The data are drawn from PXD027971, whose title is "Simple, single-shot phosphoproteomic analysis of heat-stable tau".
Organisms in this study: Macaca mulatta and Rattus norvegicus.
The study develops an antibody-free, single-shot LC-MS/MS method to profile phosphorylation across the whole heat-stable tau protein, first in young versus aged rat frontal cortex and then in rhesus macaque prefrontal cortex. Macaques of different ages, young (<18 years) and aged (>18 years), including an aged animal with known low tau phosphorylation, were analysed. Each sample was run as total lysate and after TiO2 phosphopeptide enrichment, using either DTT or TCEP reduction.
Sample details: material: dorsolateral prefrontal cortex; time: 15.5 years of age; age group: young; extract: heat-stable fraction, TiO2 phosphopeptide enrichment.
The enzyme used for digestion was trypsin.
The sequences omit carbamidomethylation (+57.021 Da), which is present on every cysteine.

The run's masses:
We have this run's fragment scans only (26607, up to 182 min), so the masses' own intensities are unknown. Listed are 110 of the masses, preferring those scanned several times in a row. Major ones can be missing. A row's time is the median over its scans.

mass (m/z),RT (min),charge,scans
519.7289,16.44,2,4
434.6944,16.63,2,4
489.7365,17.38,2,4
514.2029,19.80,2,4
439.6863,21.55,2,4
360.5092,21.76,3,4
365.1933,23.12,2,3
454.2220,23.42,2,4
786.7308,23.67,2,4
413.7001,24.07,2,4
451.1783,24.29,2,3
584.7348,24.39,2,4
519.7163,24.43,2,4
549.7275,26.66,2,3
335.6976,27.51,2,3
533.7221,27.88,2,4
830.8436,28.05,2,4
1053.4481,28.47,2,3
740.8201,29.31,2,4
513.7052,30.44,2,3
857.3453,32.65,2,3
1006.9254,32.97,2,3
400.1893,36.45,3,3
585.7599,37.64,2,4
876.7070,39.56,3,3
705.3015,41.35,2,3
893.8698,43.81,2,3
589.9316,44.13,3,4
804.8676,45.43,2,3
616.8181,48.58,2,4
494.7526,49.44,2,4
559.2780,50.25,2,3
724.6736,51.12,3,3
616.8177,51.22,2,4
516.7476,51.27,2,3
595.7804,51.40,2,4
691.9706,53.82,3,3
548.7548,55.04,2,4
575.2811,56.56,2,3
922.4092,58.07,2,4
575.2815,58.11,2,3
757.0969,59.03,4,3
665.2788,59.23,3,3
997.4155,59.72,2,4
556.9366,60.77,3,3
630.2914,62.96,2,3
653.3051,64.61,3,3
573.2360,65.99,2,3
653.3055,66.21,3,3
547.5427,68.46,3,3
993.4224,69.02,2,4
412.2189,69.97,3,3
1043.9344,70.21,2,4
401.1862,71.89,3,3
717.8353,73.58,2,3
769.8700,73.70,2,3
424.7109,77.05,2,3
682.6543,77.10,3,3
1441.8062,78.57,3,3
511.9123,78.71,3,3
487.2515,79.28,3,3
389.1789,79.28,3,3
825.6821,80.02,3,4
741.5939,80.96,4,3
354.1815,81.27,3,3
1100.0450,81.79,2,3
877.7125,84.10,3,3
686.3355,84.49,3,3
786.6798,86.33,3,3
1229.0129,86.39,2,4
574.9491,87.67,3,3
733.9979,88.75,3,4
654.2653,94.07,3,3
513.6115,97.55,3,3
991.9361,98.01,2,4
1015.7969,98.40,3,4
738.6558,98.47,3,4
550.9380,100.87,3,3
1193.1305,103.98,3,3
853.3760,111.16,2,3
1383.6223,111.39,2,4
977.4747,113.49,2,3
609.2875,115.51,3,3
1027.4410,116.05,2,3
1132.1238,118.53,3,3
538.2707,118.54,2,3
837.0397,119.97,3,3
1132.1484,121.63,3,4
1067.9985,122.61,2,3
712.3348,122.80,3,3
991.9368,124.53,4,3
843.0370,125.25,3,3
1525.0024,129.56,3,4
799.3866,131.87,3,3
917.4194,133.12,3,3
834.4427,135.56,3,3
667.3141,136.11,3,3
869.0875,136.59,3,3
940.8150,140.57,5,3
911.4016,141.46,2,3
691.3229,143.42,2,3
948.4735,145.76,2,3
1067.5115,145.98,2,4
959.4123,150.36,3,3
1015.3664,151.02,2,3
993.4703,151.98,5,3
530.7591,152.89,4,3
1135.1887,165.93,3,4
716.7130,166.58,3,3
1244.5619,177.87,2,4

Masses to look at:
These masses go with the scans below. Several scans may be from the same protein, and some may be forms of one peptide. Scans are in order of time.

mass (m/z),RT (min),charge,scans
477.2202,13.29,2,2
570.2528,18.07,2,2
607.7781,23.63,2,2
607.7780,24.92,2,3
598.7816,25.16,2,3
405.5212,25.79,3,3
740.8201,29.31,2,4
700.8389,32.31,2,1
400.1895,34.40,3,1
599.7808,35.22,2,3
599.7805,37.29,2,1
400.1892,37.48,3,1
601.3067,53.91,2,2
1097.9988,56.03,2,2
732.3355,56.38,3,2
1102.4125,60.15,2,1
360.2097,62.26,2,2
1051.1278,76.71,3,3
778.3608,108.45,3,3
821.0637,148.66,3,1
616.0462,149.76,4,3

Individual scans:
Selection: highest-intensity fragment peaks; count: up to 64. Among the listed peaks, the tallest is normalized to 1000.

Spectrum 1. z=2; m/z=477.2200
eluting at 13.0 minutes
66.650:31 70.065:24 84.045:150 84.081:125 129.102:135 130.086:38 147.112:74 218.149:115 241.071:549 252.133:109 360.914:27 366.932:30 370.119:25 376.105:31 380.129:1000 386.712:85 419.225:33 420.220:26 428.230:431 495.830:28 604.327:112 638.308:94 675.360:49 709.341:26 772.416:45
Match: T[Phospho]PAKEEAK - confident, 99%
Explained peaks: 70.065 P immonium | 84.045 E-H2O immonium | 84.081 K-NH3 immonium | 129.102 y1-H2O | 130.086 y1-NH3 | 147.112 y1 | 218.149 y2 | 252.133 b3-H3PO4 | 386.712 y7^2+ | 428.230 parent-H3PO4^2+ | 604.327 y5 | 638.308 b6-H3PO4 | 675.360 y6 | 709.341 b7-H3PO4 | 772.416 y7

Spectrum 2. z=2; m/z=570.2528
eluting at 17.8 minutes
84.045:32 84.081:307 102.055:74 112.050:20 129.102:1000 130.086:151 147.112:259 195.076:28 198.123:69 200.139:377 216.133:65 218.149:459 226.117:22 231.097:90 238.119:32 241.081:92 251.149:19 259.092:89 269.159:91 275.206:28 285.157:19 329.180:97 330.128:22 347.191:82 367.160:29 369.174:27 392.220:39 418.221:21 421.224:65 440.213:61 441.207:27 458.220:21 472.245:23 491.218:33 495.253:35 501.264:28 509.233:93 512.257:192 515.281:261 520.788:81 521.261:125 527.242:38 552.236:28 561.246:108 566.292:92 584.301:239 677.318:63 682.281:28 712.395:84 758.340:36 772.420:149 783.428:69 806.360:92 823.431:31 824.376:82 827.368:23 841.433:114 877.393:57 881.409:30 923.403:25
Match: EEAKS[Phospho]PAEAK - confident, 99%
Explained peaks: 84.045 E-H2O immonium | 84.081 K-NH3 immonium | 102.055 a1 | 129.102 y1-H2O | 130.086 y1-NH3 | 147.112 y1 | 200.139 y2-H2O | 218.149 y2 | 231.097 a2 | 241.081 b2-H2O | 259.092 b2 | 329.180 y3-H2O | 330.128 b3 | 347.191 y3 | 369.174 int. PAEA | 392.220 y8-H3PO4^2+ | 418.221 y4 | 440.213 b4-H2O | 441.207 y8^2+ | 458.220 b4 | 515.281 y5 | 521.261 parent-H3PO4^2+ | 527.242 b5-H3PO4 | 561.246 parent-H2O^2+ | 584.301 y6-H3PO4 | 682.281 y6 | 712.395 y7-H3PO4 | 783.428 y8-H3PO4 | 824.376 b8-H3PO4 | 881.409 y8

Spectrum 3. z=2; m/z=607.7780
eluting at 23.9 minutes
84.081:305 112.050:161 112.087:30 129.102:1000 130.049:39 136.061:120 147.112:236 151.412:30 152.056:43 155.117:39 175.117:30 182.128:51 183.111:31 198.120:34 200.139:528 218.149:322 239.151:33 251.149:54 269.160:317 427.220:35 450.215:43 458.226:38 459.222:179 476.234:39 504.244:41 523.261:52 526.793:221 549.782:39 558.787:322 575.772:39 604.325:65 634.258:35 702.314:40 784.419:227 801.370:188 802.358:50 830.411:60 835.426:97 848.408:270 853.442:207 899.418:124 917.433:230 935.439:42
Match: AKS[Phospho]PM[Oxidation]KEEAK - confident, 99%
Explained peaks: 84.081 K-NH3 immonium | 129.102 y1-H2O | 147.112 y1 | 182.128 b2-H2O | 183.111 b2-NH3 | 200.139 b2 | 218.149 y2 | 269.160 b3-H3PO4 | 450.215 b8-H3PO4^2+ | 458.226 y4-H2O | 459.222 y8-H3PO4^2+ | 476.234 y4 | 523.261 y9-H3PO4^2+ | 558.787 parent-H3PO4^2+ | 575.772 parent-CH4SO^2+ | 604.325 y5 | 702.314 int. PM[Oxidation]KEEA | 784.419 y7-CH4SO | 830.411 y7-H2O | 848.408 y7 | 899.418 b8-H3PO4 | 917.433 y8-H3PO4

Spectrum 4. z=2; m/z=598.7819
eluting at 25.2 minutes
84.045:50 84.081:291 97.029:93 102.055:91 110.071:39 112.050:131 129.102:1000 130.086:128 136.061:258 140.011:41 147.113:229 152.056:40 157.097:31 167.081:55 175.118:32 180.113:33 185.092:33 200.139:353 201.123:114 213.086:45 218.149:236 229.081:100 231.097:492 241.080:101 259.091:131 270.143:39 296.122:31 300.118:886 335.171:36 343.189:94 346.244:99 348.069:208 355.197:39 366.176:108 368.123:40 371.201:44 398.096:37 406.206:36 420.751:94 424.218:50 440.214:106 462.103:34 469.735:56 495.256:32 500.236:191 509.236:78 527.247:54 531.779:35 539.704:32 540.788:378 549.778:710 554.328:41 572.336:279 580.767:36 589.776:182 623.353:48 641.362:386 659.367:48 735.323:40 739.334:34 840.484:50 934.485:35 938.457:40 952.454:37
Match: EEAKS[Phospho]PEKAK - confident, 99%
Explained peaks: 84.045 E-H2O immonium | 84.081 K-NH3 immonium | 102.055 a1 | 129.102 y1-H2O | 130.086 y1-NH3 | 147.113 y1 | 200.139 y2-H2O | 201.123 y2-NH3 | 218.149 y2 | 231.097 a2 | 241.080 b2-H2O | 259.091 b2 | 346.244 y3 | 355.197 int. PEK | 420.751 y8-H3PO4^2+ | 440.214 b4-H2O | 469.735 y8^2+ | 527.247 b5-H3PO4 | 554.328 y5-H2O | 572.336 y5 | 589.776 parent-H2O^2+ | 641.362 y6-H3PO4 | 739.334 y6 | 840.484 y8-H3PO4 | 938.457 y8 | 952.454 b9-H3PO4

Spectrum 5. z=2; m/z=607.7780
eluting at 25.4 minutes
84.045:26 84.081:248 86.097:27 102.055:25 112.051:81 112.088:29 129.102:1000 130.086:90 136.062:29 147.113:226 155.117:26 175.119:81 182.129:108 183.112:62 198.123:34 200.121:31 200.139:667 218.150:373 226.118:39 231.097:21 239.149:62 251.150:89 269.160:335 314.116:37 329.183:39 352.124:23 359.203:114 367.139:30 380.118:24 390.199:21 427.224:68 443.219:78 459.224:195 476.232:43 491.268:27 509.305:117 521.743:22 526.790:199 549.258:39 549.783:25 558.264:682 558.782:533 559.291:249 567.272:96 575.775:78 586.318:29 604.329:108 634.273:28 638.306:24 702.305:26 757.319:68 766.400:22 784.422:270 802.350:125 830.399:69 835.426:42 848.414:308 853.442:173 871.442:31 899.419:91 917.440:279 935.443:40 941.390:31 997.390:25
The same precursor as scan 3, but 2 min later. The peaks in common include that scan's b2, y1, y2, y4, y5 and y7.
Match: AKS[Phospho]PM[Oxidation]KEEAK - confident, 99%
Explained peaks: 84.045 E-H2O immonium | 84.081 K-NH3 immonium | 102.055 E immonium | 129.102 y1-H2O | 130.086 y1-NH3 | 147.113 y1 | 182.129 b2-H2O | 183.112 b2-NH3 | 200.139 b2 | 218.150 y2 | 269.160 b3-H3PO4 | 329.183 y3-H2O | 367.139 b3 | 459.224 y8-H3PO4^2+ | 476.232 y4 | 558.782 parent-H3PO4^2+ | 575.775 parent-CH4SO^2+ | 586.318 y5-H2O | 604.329 y5 | 784.422 y7-CH4SO | 830.399 y7-H2O | 848.414 y7 | 899.419 b8-H3PO4 | 917.440 y8-H3PO4 | 997.390 b8

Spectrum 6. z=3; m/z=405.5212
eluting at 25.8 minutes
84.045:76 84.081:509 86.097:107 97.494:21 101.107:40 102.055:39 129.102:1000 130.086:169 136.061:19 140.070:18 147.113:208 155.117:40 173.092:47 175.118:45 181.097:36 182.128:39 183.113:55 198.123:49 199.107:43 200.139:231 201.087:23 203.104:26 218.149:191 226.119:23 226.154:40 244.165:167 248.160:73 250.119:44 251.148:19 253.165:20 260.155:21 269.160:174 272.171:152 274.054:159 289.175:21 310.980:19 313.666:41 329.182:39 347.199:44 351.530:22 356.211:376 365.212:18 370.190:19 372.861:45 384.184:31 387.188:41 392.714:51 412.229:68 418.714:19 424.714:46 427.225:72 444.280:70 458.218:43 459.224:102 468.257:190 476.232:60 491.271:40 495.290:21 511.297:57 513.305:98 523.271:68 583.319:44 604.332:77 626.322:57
The same neutral mass as scan 3, at another charge, but 2 min later. The peaks in common include scan 3's b2, y1, y2, y4 and y5.
Match: AKS[Phospho]PM[Oxidation]KEEAK - confident, 99%
Explained peaks: 84.045 E-H2O immonium | 84.081 K-NH3 immonium | 101.107 K immonium | 102.055 E immonium | 129.102 y1-H2O | 130.086 y1-NH3 | 147.113 y1 | 182.128 b2-H2O | 183.113 b2-NH3 | 200.139 b2 | 218.149 y2 | 269.160 b3-H3PO4 | 329.182 y3-H2O | 347.199 y3 | 372.861 parent-H3PO4^3+ | 384.184 parent-CH4SO^3+ | 387.188 int. KEE | 392.714 y7-CH4SO^2+ | 424.714 y7^2+ | 458.218 y4-H2O | 459.224 y8-H3PO4^2+ | 476.232 y4 | 523.271 y9-H3PO4^2+ | 604.332 y5

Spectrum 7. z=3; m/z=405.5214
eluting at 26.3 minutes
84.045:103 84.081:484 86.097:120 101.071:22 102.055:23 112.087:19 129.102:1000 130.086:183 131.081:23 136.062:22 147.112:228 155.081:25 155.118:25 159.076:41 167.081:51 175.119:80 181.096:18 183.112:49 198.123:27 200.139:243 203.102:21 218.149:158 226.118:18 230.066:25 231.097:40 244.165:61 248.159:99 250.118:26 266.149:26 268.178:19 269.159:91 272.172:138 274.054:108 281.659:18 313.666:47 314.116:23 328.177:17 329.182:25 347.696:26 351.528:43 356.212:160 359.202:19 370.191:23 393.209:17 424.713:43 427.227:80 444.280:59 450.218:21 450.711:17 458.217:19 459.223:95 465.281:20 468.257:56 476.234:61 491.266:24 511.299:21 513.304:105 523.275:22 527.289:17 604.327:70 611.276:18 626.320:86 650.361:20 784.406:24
The same precursor as scan 6. Shared peaks include scan 6's b2, y1, y2, y4, y5 and y7^2+.
Match: AKS[Phospho]PM[Oxidation]KEEAK - confident, 99%
Explained peaks: 84.045 E-H2O immonium | 84.081 K-NH3 immonium | 102.055 E immonium | 129.102 y1-H2O | 130.086 y1-NH3 | 147.112 y1 | 183.112 b2-NH3 | 200.139 b2 | 218.149 y2 | 269.159 b3-H3PO4 | 329.182 y3-H2O | 424.713 y7^2+ | 450.218 b8-H3PO4^2+ | 459.223 y8-H3PO4^2+ | 476.234 y4 | 523.275 y9-H3PO4^2+ | 604.327 y5

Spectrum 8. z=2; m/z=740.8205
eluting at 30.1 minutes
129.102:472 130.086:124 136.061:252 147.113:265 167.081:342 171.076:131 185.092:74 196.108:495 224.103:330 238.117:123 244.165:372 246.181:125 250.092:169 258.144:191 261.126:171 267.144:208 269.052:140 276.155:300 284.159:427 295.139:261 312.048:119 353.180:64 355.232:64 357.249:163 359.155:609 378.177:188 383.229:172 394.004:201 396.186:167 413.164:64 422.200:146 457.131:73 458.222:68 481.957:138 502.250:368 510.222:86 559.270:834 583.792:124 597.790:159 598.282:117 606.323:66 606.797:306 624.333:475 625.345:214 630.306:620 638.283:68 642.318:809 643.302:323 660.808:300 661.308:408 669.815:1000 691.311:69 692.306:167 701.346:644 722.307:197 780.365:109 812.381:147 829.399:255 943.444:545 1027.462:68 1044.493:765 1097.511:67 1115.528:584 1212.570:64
Match: TS[Phospho]PATNQAAGPEEK - fairly confident, 95%; T[Phospho]SPATNQAAGPEEK - doubtful, 5%
Explained peaks, taking the likeliest candidate: 129.102 y1-H2O | 130.086 y1-NH3 | 147.113 y1 | 171.076 b2-H3PO4 | 258.144 y2-H2O | 269.052 b2 | 276.155 y2 | 413.164 int. GPEE | 502.250 y4 | 559.270 y5 | 597.790 y12-H2O^2+ | 598.282 y12-NH3^2+ | 606.797 y12^2+ | 630.306 y6 | 701.346 y7 | 812.381 y8-NH3 | 829.399 y8 | 943.444 y9 | 1027.462 y10-NH3 | 1044.493 y10 | 1097.511 y11-H2O | 1115.528 y11 | 1212.570 y12

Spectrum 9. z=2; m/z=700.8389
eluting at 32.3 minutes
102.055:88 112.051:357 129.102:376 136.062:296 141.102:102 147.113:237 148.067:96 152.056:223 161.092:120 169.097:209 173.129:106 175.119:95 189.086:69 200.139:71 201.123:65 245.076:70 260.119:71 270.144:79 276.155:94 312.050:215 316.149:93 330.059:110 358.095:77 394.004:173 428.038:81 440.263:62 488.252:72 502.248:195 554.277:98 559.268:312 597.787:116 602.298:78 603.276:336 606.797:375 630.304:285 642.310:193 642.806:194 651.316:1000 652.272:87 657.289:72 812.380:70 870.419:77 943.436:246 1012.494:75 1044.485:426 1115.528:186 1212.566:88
Relative to scan 8, the neutral mass is about 79.96 Da lighter. Shared peaks include that scan's y4, y5, y6, y9, y10, y11, y12 and y12^2+. Moved by the same mass: scan 8's b2 to 189.086.
Match: TSPATNQAAGPEEK - confident, 99%
Explained peaks: 102.055 E immonium | 129.102 y1-H2O | 147.113 y1 | 161.092 a2 | 189.086 b2 | 270.144 int. PAT | 276.155 y2 | 502.248 y4 | 559.268 y5 | 597.787 y12-H2O^2+ | 606.797 y12^2+ | 630.304 y6 | 812.380 y8-NH3 | 943.436 y9 | 1044.485 y10 | 1115.528 y11 | 1212.566 y12

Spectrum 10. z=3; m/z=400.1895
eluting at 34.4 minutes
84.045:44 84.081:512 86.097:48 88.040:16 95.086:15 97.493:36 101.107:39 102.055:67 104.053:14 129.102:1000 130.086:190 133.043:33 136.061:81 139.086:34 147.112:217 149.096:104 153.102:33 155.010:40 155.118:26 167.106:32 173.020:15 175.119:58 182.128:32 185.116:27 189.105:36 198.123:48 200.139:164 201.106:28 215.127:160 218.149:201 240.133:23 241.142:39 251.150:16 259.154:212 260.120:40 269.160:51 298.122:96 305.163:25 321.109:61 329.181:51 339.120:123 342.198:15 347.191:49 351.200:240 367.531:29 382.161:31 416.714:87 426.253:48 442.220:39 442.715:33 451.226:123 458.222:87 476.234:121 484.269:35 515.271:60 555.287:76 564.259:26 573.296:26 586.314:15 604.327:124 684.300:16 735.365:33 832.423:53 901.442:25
Relative to scan 3, this peptide measures about 15.99 Da lighter. Recurring here: that scan's b2, y1, y2, y4 and y5. Shifted by that mass: scan 3's y7 to 832.423.
Match: AKS[Phospho]PMKEEAK - confident, 99%
Explained peaks: 84.045 E-H2O immonium | 84.081 K-NH3 immonium | 101.107 K immonium | 102.055 E immonium | 104.053 M immonium | 129.102 y1-H2O | 130.086 y1-NH3 | 147.112 y1 | 182.128 b2-H2O | 200.139 b2 | 218.149 y2 | 269.160 b3-H3PO4 | 298.122 b5^2+ | 329.181 y3-H2O | 347.191 y3 | 367.531 parent-H3PO4^3+ | 416.714 y7^2+ | 442.220 b8-H3PO4^2+ | 451.226 y8-H3PO4^2+ | 458.222 y4-H2O | 476.234 y4 | 515.271 y9-H3PO4^2+ | 564.259 y9^2+ | 586.314 y5-H2O | 604.327 y5 | 735.365 y6 | 832.423 y7 | 901.442 y8-H3PO4

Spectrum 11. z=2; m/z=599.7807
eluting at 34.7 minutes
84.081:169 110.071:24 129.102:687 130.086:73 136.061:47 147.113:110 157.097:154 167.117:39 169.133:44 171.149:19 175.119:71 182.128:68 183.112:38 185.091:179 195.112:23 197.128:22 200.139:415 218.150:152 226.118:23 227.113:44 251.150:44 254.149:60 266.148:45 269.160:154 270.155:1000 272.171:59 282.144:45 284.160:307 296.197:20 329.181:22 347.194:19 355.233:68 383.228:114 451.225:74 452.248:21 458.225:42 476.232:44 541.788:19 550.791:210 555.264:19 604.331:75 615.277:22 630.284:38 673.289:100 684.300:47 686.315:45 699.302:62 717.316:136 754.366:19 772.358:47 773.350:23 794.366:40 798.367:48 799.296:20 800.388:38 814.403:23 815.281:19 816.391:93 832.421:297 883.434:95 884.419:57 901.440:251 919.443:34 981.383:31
The same neutral mass as scan 10, in a different charge state and at about the same time. Recurring here: scan 10's b2, y1, y2, y3, y4, y5 and y7.
Match: AKS[Phospho]PMKEEAK - confident, 99%
Explained peaks: 84.081 K-NH3 immonium | 129.102 y1-H2O | 130.086 y1-NH3 | 147.113 y1 | 182.128 b2-H2O | 183.112 b2-NH3 | 200.139 b2 | 218.150 y2 | 269.160 b3-H3PO4 | 329.181 y3-H2O | 347.194 y3 | 451.225 y8-H3PO4^2+ | 458.225 y4-H2O | 476.232 y4 | 550.791 parent-H3PO4^2+ | 555.264 y9-H2O^2+ | 604.331 y5 | 615.277 int. PMKEE | 686.315 int. PMKEEA | 814.403 y7-H2O | 832.421 y7 | 883.434 b8-H3PO4 | 901.440 y8-H3PO4

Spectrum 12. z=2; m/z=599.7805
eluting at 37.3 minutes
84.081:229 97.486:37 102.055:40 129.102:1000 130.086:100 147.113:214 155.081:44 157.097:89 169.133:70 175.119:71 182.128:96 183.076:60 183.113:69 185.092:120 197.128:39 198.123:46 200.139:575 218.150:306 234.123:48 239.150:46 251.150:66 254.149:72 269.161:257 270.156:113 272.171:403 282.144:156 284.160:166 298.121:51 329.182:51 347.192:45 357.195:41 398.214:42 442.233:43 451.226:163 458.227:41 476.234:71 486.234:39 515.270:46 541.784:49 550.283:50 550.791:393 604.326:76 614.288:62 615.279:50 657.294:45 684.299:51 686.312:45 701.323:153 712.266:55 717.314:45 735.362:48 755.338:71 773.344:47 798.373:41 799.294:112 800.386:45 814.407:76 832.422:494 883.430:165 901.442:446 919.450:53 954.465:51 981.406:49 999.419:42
The same neutral mass as scan 10, in a different charge state, but 3 min later. Recurring here: that scan's b2, b5^2+, y1, y2, y3, y4, y5 and y7.
Match: AKS[Phospho]PMKEEAK - confident, 99%
Explained peaks: 84.081 K-NH3 immonium | 102.055 E immonium | 129.102 y1-H2O | 130.086 y1-NH3 | 147.113 y1 | 182.128 b2-H2O | 183.113 b2-NH3 | 200.139 b2 | 218.150 y2 | 269.161 b3-H3PO4 | 298.121 b5^2+ | 329.182 y3-H2O | 347.192 y3 | 357.195 int. PMK | 451.226 y8-H3PO4^2+ | 458.227 y4-H2O | 476.234 y4 | 486.234 int. PMKE | 515.270 y9-H3PO4^2+ | 550.791 parent-H3PO4^2+ | 604.326 y5 | 615.279 int. PMKEE | 686.312 int. PMKEEA | 814.407 y7-H2O | 832.422 y7 | 883.430 b8-H3PO4 | 901.442 y8-H3PO4 | 954.465 b9-H3PO4 | 981.406 b8 | 999.419 y8

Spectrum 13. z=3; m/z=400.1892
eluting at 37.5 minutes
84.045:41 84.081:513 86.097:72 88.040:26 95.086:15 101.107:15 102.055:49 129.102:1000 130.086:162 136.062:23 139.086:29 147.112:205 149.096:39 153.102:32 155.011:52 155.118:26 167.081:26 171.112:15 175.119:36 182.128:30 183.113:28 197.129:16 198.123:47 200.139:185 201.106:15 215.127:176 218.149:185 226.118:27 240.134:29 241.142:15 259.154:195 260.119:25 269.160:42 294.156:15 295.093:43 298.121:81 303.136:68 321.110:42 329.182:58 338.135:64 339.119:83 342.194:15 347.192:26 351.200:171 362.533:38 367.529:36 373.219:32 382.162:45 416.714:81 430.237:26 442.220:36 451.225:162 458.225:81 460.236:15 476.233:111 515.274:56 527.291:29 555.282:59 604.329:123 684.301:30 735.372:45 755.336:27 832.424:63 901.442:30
Same neutral mass as scan 12, in a different charge state and at about the same time. The peaks in common include that scan's b2, b5^2+, y1, y2, y3, y4, y5 and y7.
Match: AKS[Phospho]PMKEEAK - confident, 99%
Explained peaks: 84.045 E-H2O immonium | 84.081 K-NH3 immonium | 101.107 K immonium | 102.055 E immonium | 129.102 y1-H2O | 130.086 y1-NH3 | 147.112 y1 | 182.128 b2-H2O | 183.113 b2-NH3 | 200.139 b2 | 218.149 y2 | 269.160 b3-H3PO4 | 294.156 y5-NH3^2+ | 298.121 b5^2+ | 329.182 y3-H2O | 347.192 y3 | 367.529 parent-H3PO4^3+ | 416.714 y7^2+ | 442.220 b8-H3PO4^2+ | 451.225 y8-H3PO4^2+ | 458.225 y4-H2O | 476.233 y4 | 515.274 y9-H3PO4^2+ | 604.329 y5 | 735.372 y6 | 832.424 y7 | 901.442 y8-H3PO4

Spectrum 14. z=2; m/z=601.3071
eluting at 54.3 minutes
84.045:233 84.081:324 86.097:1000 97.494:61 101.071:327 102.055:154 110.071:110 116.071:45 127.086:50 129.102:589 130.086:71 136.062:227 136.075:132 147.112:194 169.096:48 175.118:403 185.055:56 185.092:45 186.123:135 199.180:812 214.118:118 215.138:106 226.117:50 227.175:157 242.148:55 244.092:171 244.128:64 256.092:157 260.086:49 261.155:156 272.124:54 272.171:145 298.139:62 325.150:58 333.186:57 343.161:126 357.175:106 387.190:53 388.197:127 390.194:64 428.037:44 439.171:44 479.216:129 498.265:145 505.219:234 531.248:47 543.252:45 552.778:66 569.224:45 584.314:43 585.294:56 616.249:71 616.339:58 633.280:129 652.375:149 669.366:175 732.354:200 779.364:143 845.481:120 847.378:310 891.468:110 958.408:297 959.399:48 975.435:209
Match: LLQDVQDENK - confident, 99%
Explained peaks: 84.045 E-H2O immonium | 84.081 K-NH3 immonium | 86.097 L/I immonium | 101.071 Q immonium | 102.055 E immonium | 129.102 y1-H2O | 130.086 y1-NH3 | 147.112 y1 | 199.180 a2 | 227.175 b2 | 242.148 int. LQ | 244.092 int. QD | 244.128 y2-NH3 | 261.155 y2 | 343.161 int. QDV | 357.175 int. LQD | 390.194 y3 | 479.216 y8-H2O^2+ | 505.219 y4 | 616.249 y5-NH3 | 633.280 y5 | 732.354 y6 | 847.378 y7 | 958.408 y8-NH3 | 975.435 y8

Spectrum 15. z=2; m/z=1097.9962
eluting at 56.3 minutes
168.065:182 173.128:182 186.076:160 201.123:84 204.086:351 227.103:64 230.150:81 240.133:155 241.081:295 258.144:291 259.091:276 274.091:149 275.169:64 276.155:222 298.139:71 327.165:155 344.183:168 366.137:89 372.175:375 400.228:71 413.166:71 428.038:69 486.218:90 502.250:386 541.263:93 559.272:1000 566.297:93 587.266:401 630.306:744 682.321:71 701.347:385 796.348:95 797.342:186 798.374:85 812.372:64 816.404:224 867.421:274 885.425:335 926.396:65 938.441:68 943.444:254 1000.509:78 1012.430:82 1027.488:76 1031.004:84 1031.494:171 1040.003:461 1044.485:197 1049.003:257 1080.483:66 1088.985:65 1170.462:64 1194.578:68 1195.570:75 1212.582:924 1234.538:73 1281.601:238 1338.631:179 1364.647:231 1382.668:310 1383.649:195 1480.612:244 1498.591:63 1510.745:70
Compared with scan 8, this peptide measures about 714.35 Da heavier. Shared peaks include that scan's y2, y4, y5, y6, y7, y9, y10 and y12.
Match: [Acetyl]-SELNTKTS[Phospho]PATNQAAGPEEK - confident, 99%
Explained peaks: 227.103 int. PE | 230.150 int. TK | 241.081 b2-H2O | 258.144 y2-H2O | 259.091 b2 | 276.155 y2 | 344.183 a3 | 372.175 b3 | 413.166 int. GPEE | 486.218 b4 | 502.250 y4 | 541.263 y5-H2O | 559.272 y5 | 587.266 b5 | 630.306 y6 | 701.347 y7 | 796.348 y15-NH3^2+ | 812.372 y8-NH3 | 816.404 b7 | 885.425 b8-H3PO4 | 943.444 y9 | 1044.485 y10 | 1049.003 parent-H3PO4^2+ | 1088.985 parent-H2O^2+ | 1194.578 y12-H2O | 1212.582 y12 | 1234.538 b11-H2O | 1281.601 y13-H3PO4 | 1510.745 y15-H3PO4

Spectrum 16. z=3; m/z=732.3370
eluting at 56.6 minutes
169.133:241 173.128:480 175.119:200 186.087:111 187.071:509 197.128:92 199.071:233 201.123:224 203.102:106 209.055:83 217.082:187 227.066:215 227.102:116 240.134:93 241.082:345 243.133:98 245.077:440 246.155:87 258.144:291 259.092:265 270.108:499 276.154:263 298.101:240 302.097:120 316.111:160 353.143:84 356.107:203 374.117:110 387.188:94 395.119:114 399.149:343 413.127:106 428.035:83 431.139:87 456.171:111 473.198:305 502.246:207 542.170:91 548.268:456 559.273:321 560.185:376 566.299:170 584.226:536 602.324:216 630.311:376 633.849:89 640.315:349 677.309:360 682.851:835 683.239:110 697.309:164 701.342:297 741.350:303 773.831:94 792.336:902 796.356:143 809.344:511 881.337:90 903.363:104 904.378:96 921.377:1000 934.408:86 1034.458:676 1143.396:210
The same neutral mass as scan 15, in a different charge state and at about the same time. The peaks in common include that scan's b2, y2, y4, y5, y6 and y7.
Match: [Acetyl]-SELNTKTS[Phospho]PATNQAAGPEEK - leaning, 65%; [Acetyl]-SELNTKTSPAT[Phospho]NQAAGPEEK - doubtful, 15%; [Acetyl]-SELNTKT[Phospho]SPATNQAAGPEEK - doubtful, 5%
Explained peaks, taking the likeliest candidate: 203.102 y3^2+ | 241.082 b2-H2O | 258.144 y2-H2O | 259.092 b2 | 276.154 y2 | 387.188 y3-H2O | 502.246 y4 | 559.273 y5 | 630.311 y6 | 701.342 y7 | 796.356 y15-NH3^2+

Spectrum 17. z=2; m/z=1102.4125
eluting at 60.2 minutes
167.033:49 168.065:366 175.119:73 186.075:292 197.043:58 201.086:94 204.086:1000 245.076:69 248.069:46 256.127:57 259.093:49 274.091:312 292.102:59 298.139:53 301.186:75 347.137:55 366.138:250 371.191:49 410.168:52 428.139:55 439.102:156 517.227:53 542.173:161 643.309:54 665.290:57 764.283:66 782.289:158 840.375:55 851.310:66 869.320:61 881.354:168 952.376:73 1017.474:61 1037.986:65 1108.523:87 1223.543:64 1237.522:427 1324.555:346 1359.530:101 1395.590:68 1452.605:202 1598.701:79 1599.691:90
Match: DEGGS[Phospho]PEGASPSTASEMEEEK - fairly confident, 90%
Explained peaks: 245.076 b2 | 256.127 int. ASP | 428.139 b5-H3PO4 | 782.289 b9-H3PO4 | 869.320 b10-H3PO4 | 881.354 y7 | 1237.522 y11 | 1324.555 y12 | 1395.590 y13 | 1452.605 y14

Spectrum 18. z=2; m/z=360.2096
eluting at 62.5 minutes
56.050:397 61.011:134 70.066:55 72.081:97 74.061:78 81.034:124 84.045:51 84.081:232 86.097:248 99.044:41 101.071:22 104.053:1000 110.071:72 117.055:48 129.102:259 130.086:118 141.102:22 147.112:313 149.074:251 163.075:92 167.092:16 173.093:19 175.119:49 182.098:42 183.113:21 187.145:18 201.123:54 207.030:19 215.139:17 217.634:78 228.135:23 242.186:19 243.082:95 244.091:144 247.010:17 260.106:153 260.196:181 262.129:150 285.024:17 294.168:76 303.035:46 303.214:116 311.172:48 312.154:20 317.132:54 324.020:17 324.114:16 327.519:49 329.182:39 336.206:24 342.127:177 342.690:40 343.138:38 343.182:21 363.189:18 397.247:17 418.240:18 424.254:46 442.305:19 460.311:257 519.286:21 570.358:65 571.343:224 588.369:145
Match: unknown

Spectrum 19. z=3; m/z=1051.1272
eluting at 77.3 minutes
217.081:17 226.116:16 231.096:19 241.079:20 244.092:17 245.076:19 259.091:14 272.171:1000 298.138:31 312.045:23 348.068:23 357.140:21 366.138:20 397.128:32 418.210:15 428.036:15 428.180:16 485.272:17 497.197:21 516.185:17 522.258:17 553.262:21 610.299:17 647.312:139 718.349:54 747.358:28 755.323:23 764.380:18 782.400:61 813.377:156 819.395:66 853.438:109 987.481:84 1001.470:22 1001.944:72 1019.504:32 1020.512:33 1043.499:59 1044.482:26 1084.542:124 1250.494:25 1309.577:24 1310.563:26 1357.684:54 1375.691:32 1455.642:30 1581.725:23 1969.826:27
Match: ATKPSPAEAPS[Phospho]PTASPSGDAS[Phospho]PPATAPYDPR - tentative, 45%; ATKPSPAEAPSPTAS[Phospho]PSGDAS[Phospho]PPATAPYDPR - doubtful, 15%; ATKPSPAEAPS[Phospho]PTAS[Phospho]PSGDASPPATAPYDPR - doubtful, 15%
Explained peaks, taking the likeliest candidate: 244.092 int. GDA | 272.171 y2 | 298.138 int. PAE | 357.140 int. PSGD | 485.272 b5 | 553.262 int. PSPAEA | 647.312 y5 | 718.349 y6 | 782.400 b8 | 819.395 y7 | 853.438 b9 | 987.481 y9 | 1019.504 b11-H3PO4 | 1020.512 b11-H3PO4 isotope | 1084.542 y10 | 1375.691 b15-H3PO4 | 1455.642 b15-H2O

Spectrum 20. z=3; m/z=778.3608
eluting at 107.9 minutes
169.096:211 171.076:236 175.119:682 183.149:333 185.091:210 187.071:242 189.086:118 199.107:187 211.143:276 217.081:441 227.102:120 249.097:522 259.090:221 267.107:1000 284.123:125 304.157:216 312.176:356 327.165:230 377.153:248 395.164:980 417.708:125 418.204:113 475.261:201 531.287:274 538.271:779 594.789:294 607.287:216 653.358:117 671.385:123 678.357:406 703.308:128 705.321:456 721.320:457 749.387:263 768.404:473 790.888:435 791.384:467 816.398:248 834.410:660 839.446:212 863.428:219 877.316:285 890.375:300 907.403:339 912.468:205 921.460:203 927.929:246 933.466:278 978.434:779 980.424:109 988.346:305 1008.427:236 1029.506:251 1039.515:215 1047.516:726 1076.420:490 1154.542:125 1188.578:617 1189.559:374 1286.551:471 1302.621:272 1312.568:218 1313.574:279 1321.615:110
Match: EHQPASALVNPLAQGDS[Phospho]PEHR - confident, 99%
Explained peaks: 169.096 int. PA | 175.119 y1 | 183.149 int. PL-CO | 199.107 int. PE-CO | 211.143 int. PL | 227.102 int. PE | 249.097 b2-H2O | 267.107 b2 | 312.176 y2 | 327.165 int. PASA | 377.153 b3-H2O | 395.164 b3 | 417.708 b8^2+ | 538.271 y4 | 594.789 y11-H3PO4^2+ | 607.287 y5-H3PO4 | 703.308 b7-H2O | 721.320 b7 | 816.398 b8-H2O | 834.410 b8 | 877.316 y7 | 907.403 y8-H3PO4 | 933.466 b9 | 978.434 y9-H3PO4 | 988.346 y8-NH3 | 1029.506 b10-H2O | 1047.516 b10 | 1076.420 y9 | 1188.578 y11-H3PO4 | 1286.551 y11 | 1302.621 y12-H3PO4

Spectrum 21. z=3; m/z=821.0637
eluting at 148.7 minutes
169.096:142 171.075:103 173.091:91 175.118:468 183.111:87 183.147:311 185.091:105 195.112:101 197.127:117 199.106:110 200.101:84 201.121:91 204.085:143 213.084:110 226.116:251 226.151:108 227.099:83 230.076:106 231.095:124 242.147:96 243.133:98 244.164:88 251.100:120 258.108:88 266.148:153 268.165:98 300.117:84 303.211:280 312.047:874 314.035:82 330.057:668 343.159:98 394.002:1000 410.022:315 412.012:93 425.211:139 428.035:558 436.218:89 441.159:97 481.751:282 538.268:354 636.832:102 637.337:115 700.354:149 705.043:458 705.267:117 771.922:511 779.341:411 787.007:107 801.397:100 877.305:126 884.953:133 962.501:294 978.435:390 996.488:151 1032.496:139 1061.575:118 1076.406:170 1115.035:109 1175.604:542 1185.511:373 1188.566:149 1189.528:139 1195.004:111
Relative to scan 20, this peptide measures about 128.11 Da heavier. Recurring here: that scan's y1, y4, y7 and y9. Moved by the same mass, divided by the ion's charge: scan 20's b8 to 962.501 (b9 here), b8^2+ to 481.751 (b9^2+ here), b9 to 1061.575 (b10 here), b10 to 1175.604 (b11 here).
Match: KEHQPASALVNPLAQGDS[Phospho]PEHR - fairly confident, 90%
Explained peaks: 175.118 y1 | 425.211 b8^2+ | 481.751 b9^2+ | 538.268 y4 | 636.832 b12^2+ | 637.337 b12^2+ isotope | 705.267 y5 | 779.341 y7-H3PO4 | 877.305 y7 | 962.501 b9 | 978.435 y9-H3PO4 | 1061.575 b10 | 1076.406 y9 | 1175.604 b11 | 1188.566 y11-H3PO4

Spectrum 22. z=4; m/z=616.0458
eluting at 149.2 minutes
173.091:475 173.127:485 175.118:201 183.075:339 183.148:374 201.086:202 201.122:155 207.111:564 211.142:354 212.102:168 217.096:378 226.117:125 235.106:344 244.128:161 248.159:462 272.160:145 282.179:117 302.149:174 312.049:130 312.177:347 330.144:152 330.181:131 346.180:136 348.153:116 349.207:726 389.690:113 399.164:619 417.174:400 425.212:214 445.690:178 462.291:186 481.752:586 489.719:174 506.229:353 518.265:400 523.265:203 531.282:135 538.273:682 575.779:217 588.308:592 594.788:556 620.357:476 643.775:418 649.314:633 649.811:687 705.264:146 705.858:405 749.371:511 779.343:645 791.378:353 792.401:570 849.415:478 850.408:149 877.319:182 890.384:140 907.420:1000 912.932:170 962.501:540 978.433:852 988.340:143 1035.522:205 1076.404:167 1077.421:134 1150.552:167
The same neutral mass as scan 21, at another charge. Recurring here: that scan's b8^2+, b9, b9^2+, y1, y4, y5, y7 and y9.
Match: KEHQPASALVNPLAQGDS[Phospho]PEHR - confident, 99%
Explained peaks: 175.118 y1 | 272.160 int. SAL | 282.179 int. PLA | 302.149 b5-NH3^2+ | 312.177 y2 | 346.180 b6^2+ | 389.690 b7^2+ | 425.212 b8^2+ | 481.752 b9^2+ | 489.719 y9-H3PO4^2+ | 506.229 b4-NH3 | 523.265 b4 | 531.282 b10^2+ | 538.273 y4 | 588.308 b11^2+ | 594.788 y11-H3PO4^2+ | 643.775 y11^2+ | 705.264 y5 | 779.343 y7-H3PO4 | 849.415 b8 | 877.319 y7 | 912.932 y17-NH3^2+ | 962.501 b9 | 978.433 y9-H3PO4 | 988.340 y8-NH3 | 1076.404 y9
Probable second peptide in the scan: EAFSLFDKDGDGTITTK (3+, m/z 615.64): 201.086 b2 | 248.159 y2 | 348.153 b3 | 349.207 y3 | 462.291 y4 | 620.357 y6 | 792.401 y8 | 1035.522 y10 | 1150.552 y11

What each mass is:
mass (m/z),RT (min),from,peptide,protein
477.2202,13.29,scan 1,T[Phospho]PAKEEAK,Nefh
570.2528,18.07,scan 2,EEAKS[Phospho]PAEAK,Nefh
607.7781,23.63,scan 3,AKS[Phospho]PM[Oxidation]KEEAK,Nefh
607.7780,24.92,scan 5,AKS[Phospho]PM[Oxidation]KEEAK,Nefh
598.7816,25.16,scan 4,EEAKS[Phospho]PEKAK,Nefh
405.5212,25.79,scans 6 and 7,AKS[Phospho]PM[Oxidation]KEEAK,Nefh
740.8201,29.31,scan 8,TS[Phospho]PATNQAAGPEEK (site uncertain),PCP4L1
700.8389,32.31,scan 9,TSPATNQAAGPEEK,PCP4L1
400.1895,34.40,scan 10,AKS[Phospho]PMKEEAK,Nefh
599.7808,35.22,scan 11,AKS[Phospho]PMKEEAK,Nefh
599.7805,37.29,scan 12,AKS[Phospho]PMKEEAK,Nefh
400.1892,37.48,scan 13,AKS[Phospho]PMKEEAK,Nefh
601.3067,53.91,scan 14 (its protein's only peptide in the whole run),LLQDVQDENK,KTN1 (rests on one peptide)
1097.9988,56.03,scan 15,[Acetyl]-SELNTKTS[Phospho]PATNQAAGPEEK,PCP4L1
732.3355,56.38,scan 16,[Acetyl]-SELNTKTS[Phospho]PATNQAAGPEEK (site uncertain),PCP4L1
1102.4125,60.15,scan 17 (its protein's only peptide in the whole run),DEGGS[Phospho]PEGASPSTASEMEEEK,lysophospholipase (G7NN82) (rests on one peptide)
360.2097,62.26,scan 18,no label,-
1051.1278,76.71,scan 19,ATKPSPAEAPS[Phospho]PTASPSGDAS[Phospho]PPATAPYDPR (only a guess),"ZC3H4, if the peptide is right"
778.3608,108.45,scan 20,EHQPASALVNPLAQGDS[Phospho]PEHR,SEC16A
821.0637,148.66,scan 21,KEHQPASALVNPLAQGDS[Phospho]PEHR,SEC16A
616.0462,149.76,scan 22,KEHQPASALVNPLAQGDS[Phospho]PEHR,SEC16A

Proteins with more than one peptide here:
- Scans 1, 2, 3, 4, 5, 6, 7, 10, 11, 12 and 13: 4 peptides of Neurofilament heavy polypeptide (Nefh, P16884, Rattus norvegicus). These scans cover residues 512-521, 806-821 and 832-839 of its 1072 residues.
- Scans 8, 9, 15 and 16: 2 peptides of Purkinje cell protein 4-like protein 1 (PCP4L1, H9FYP4). These scans cover residues 2-21 of its 68 residues.
- Scans 20, 21 and 22: 2 peptides of Protein transport protein sec16 (SEC16A, F7DM84). These scans cover residues 325-346 of its 2345 residues.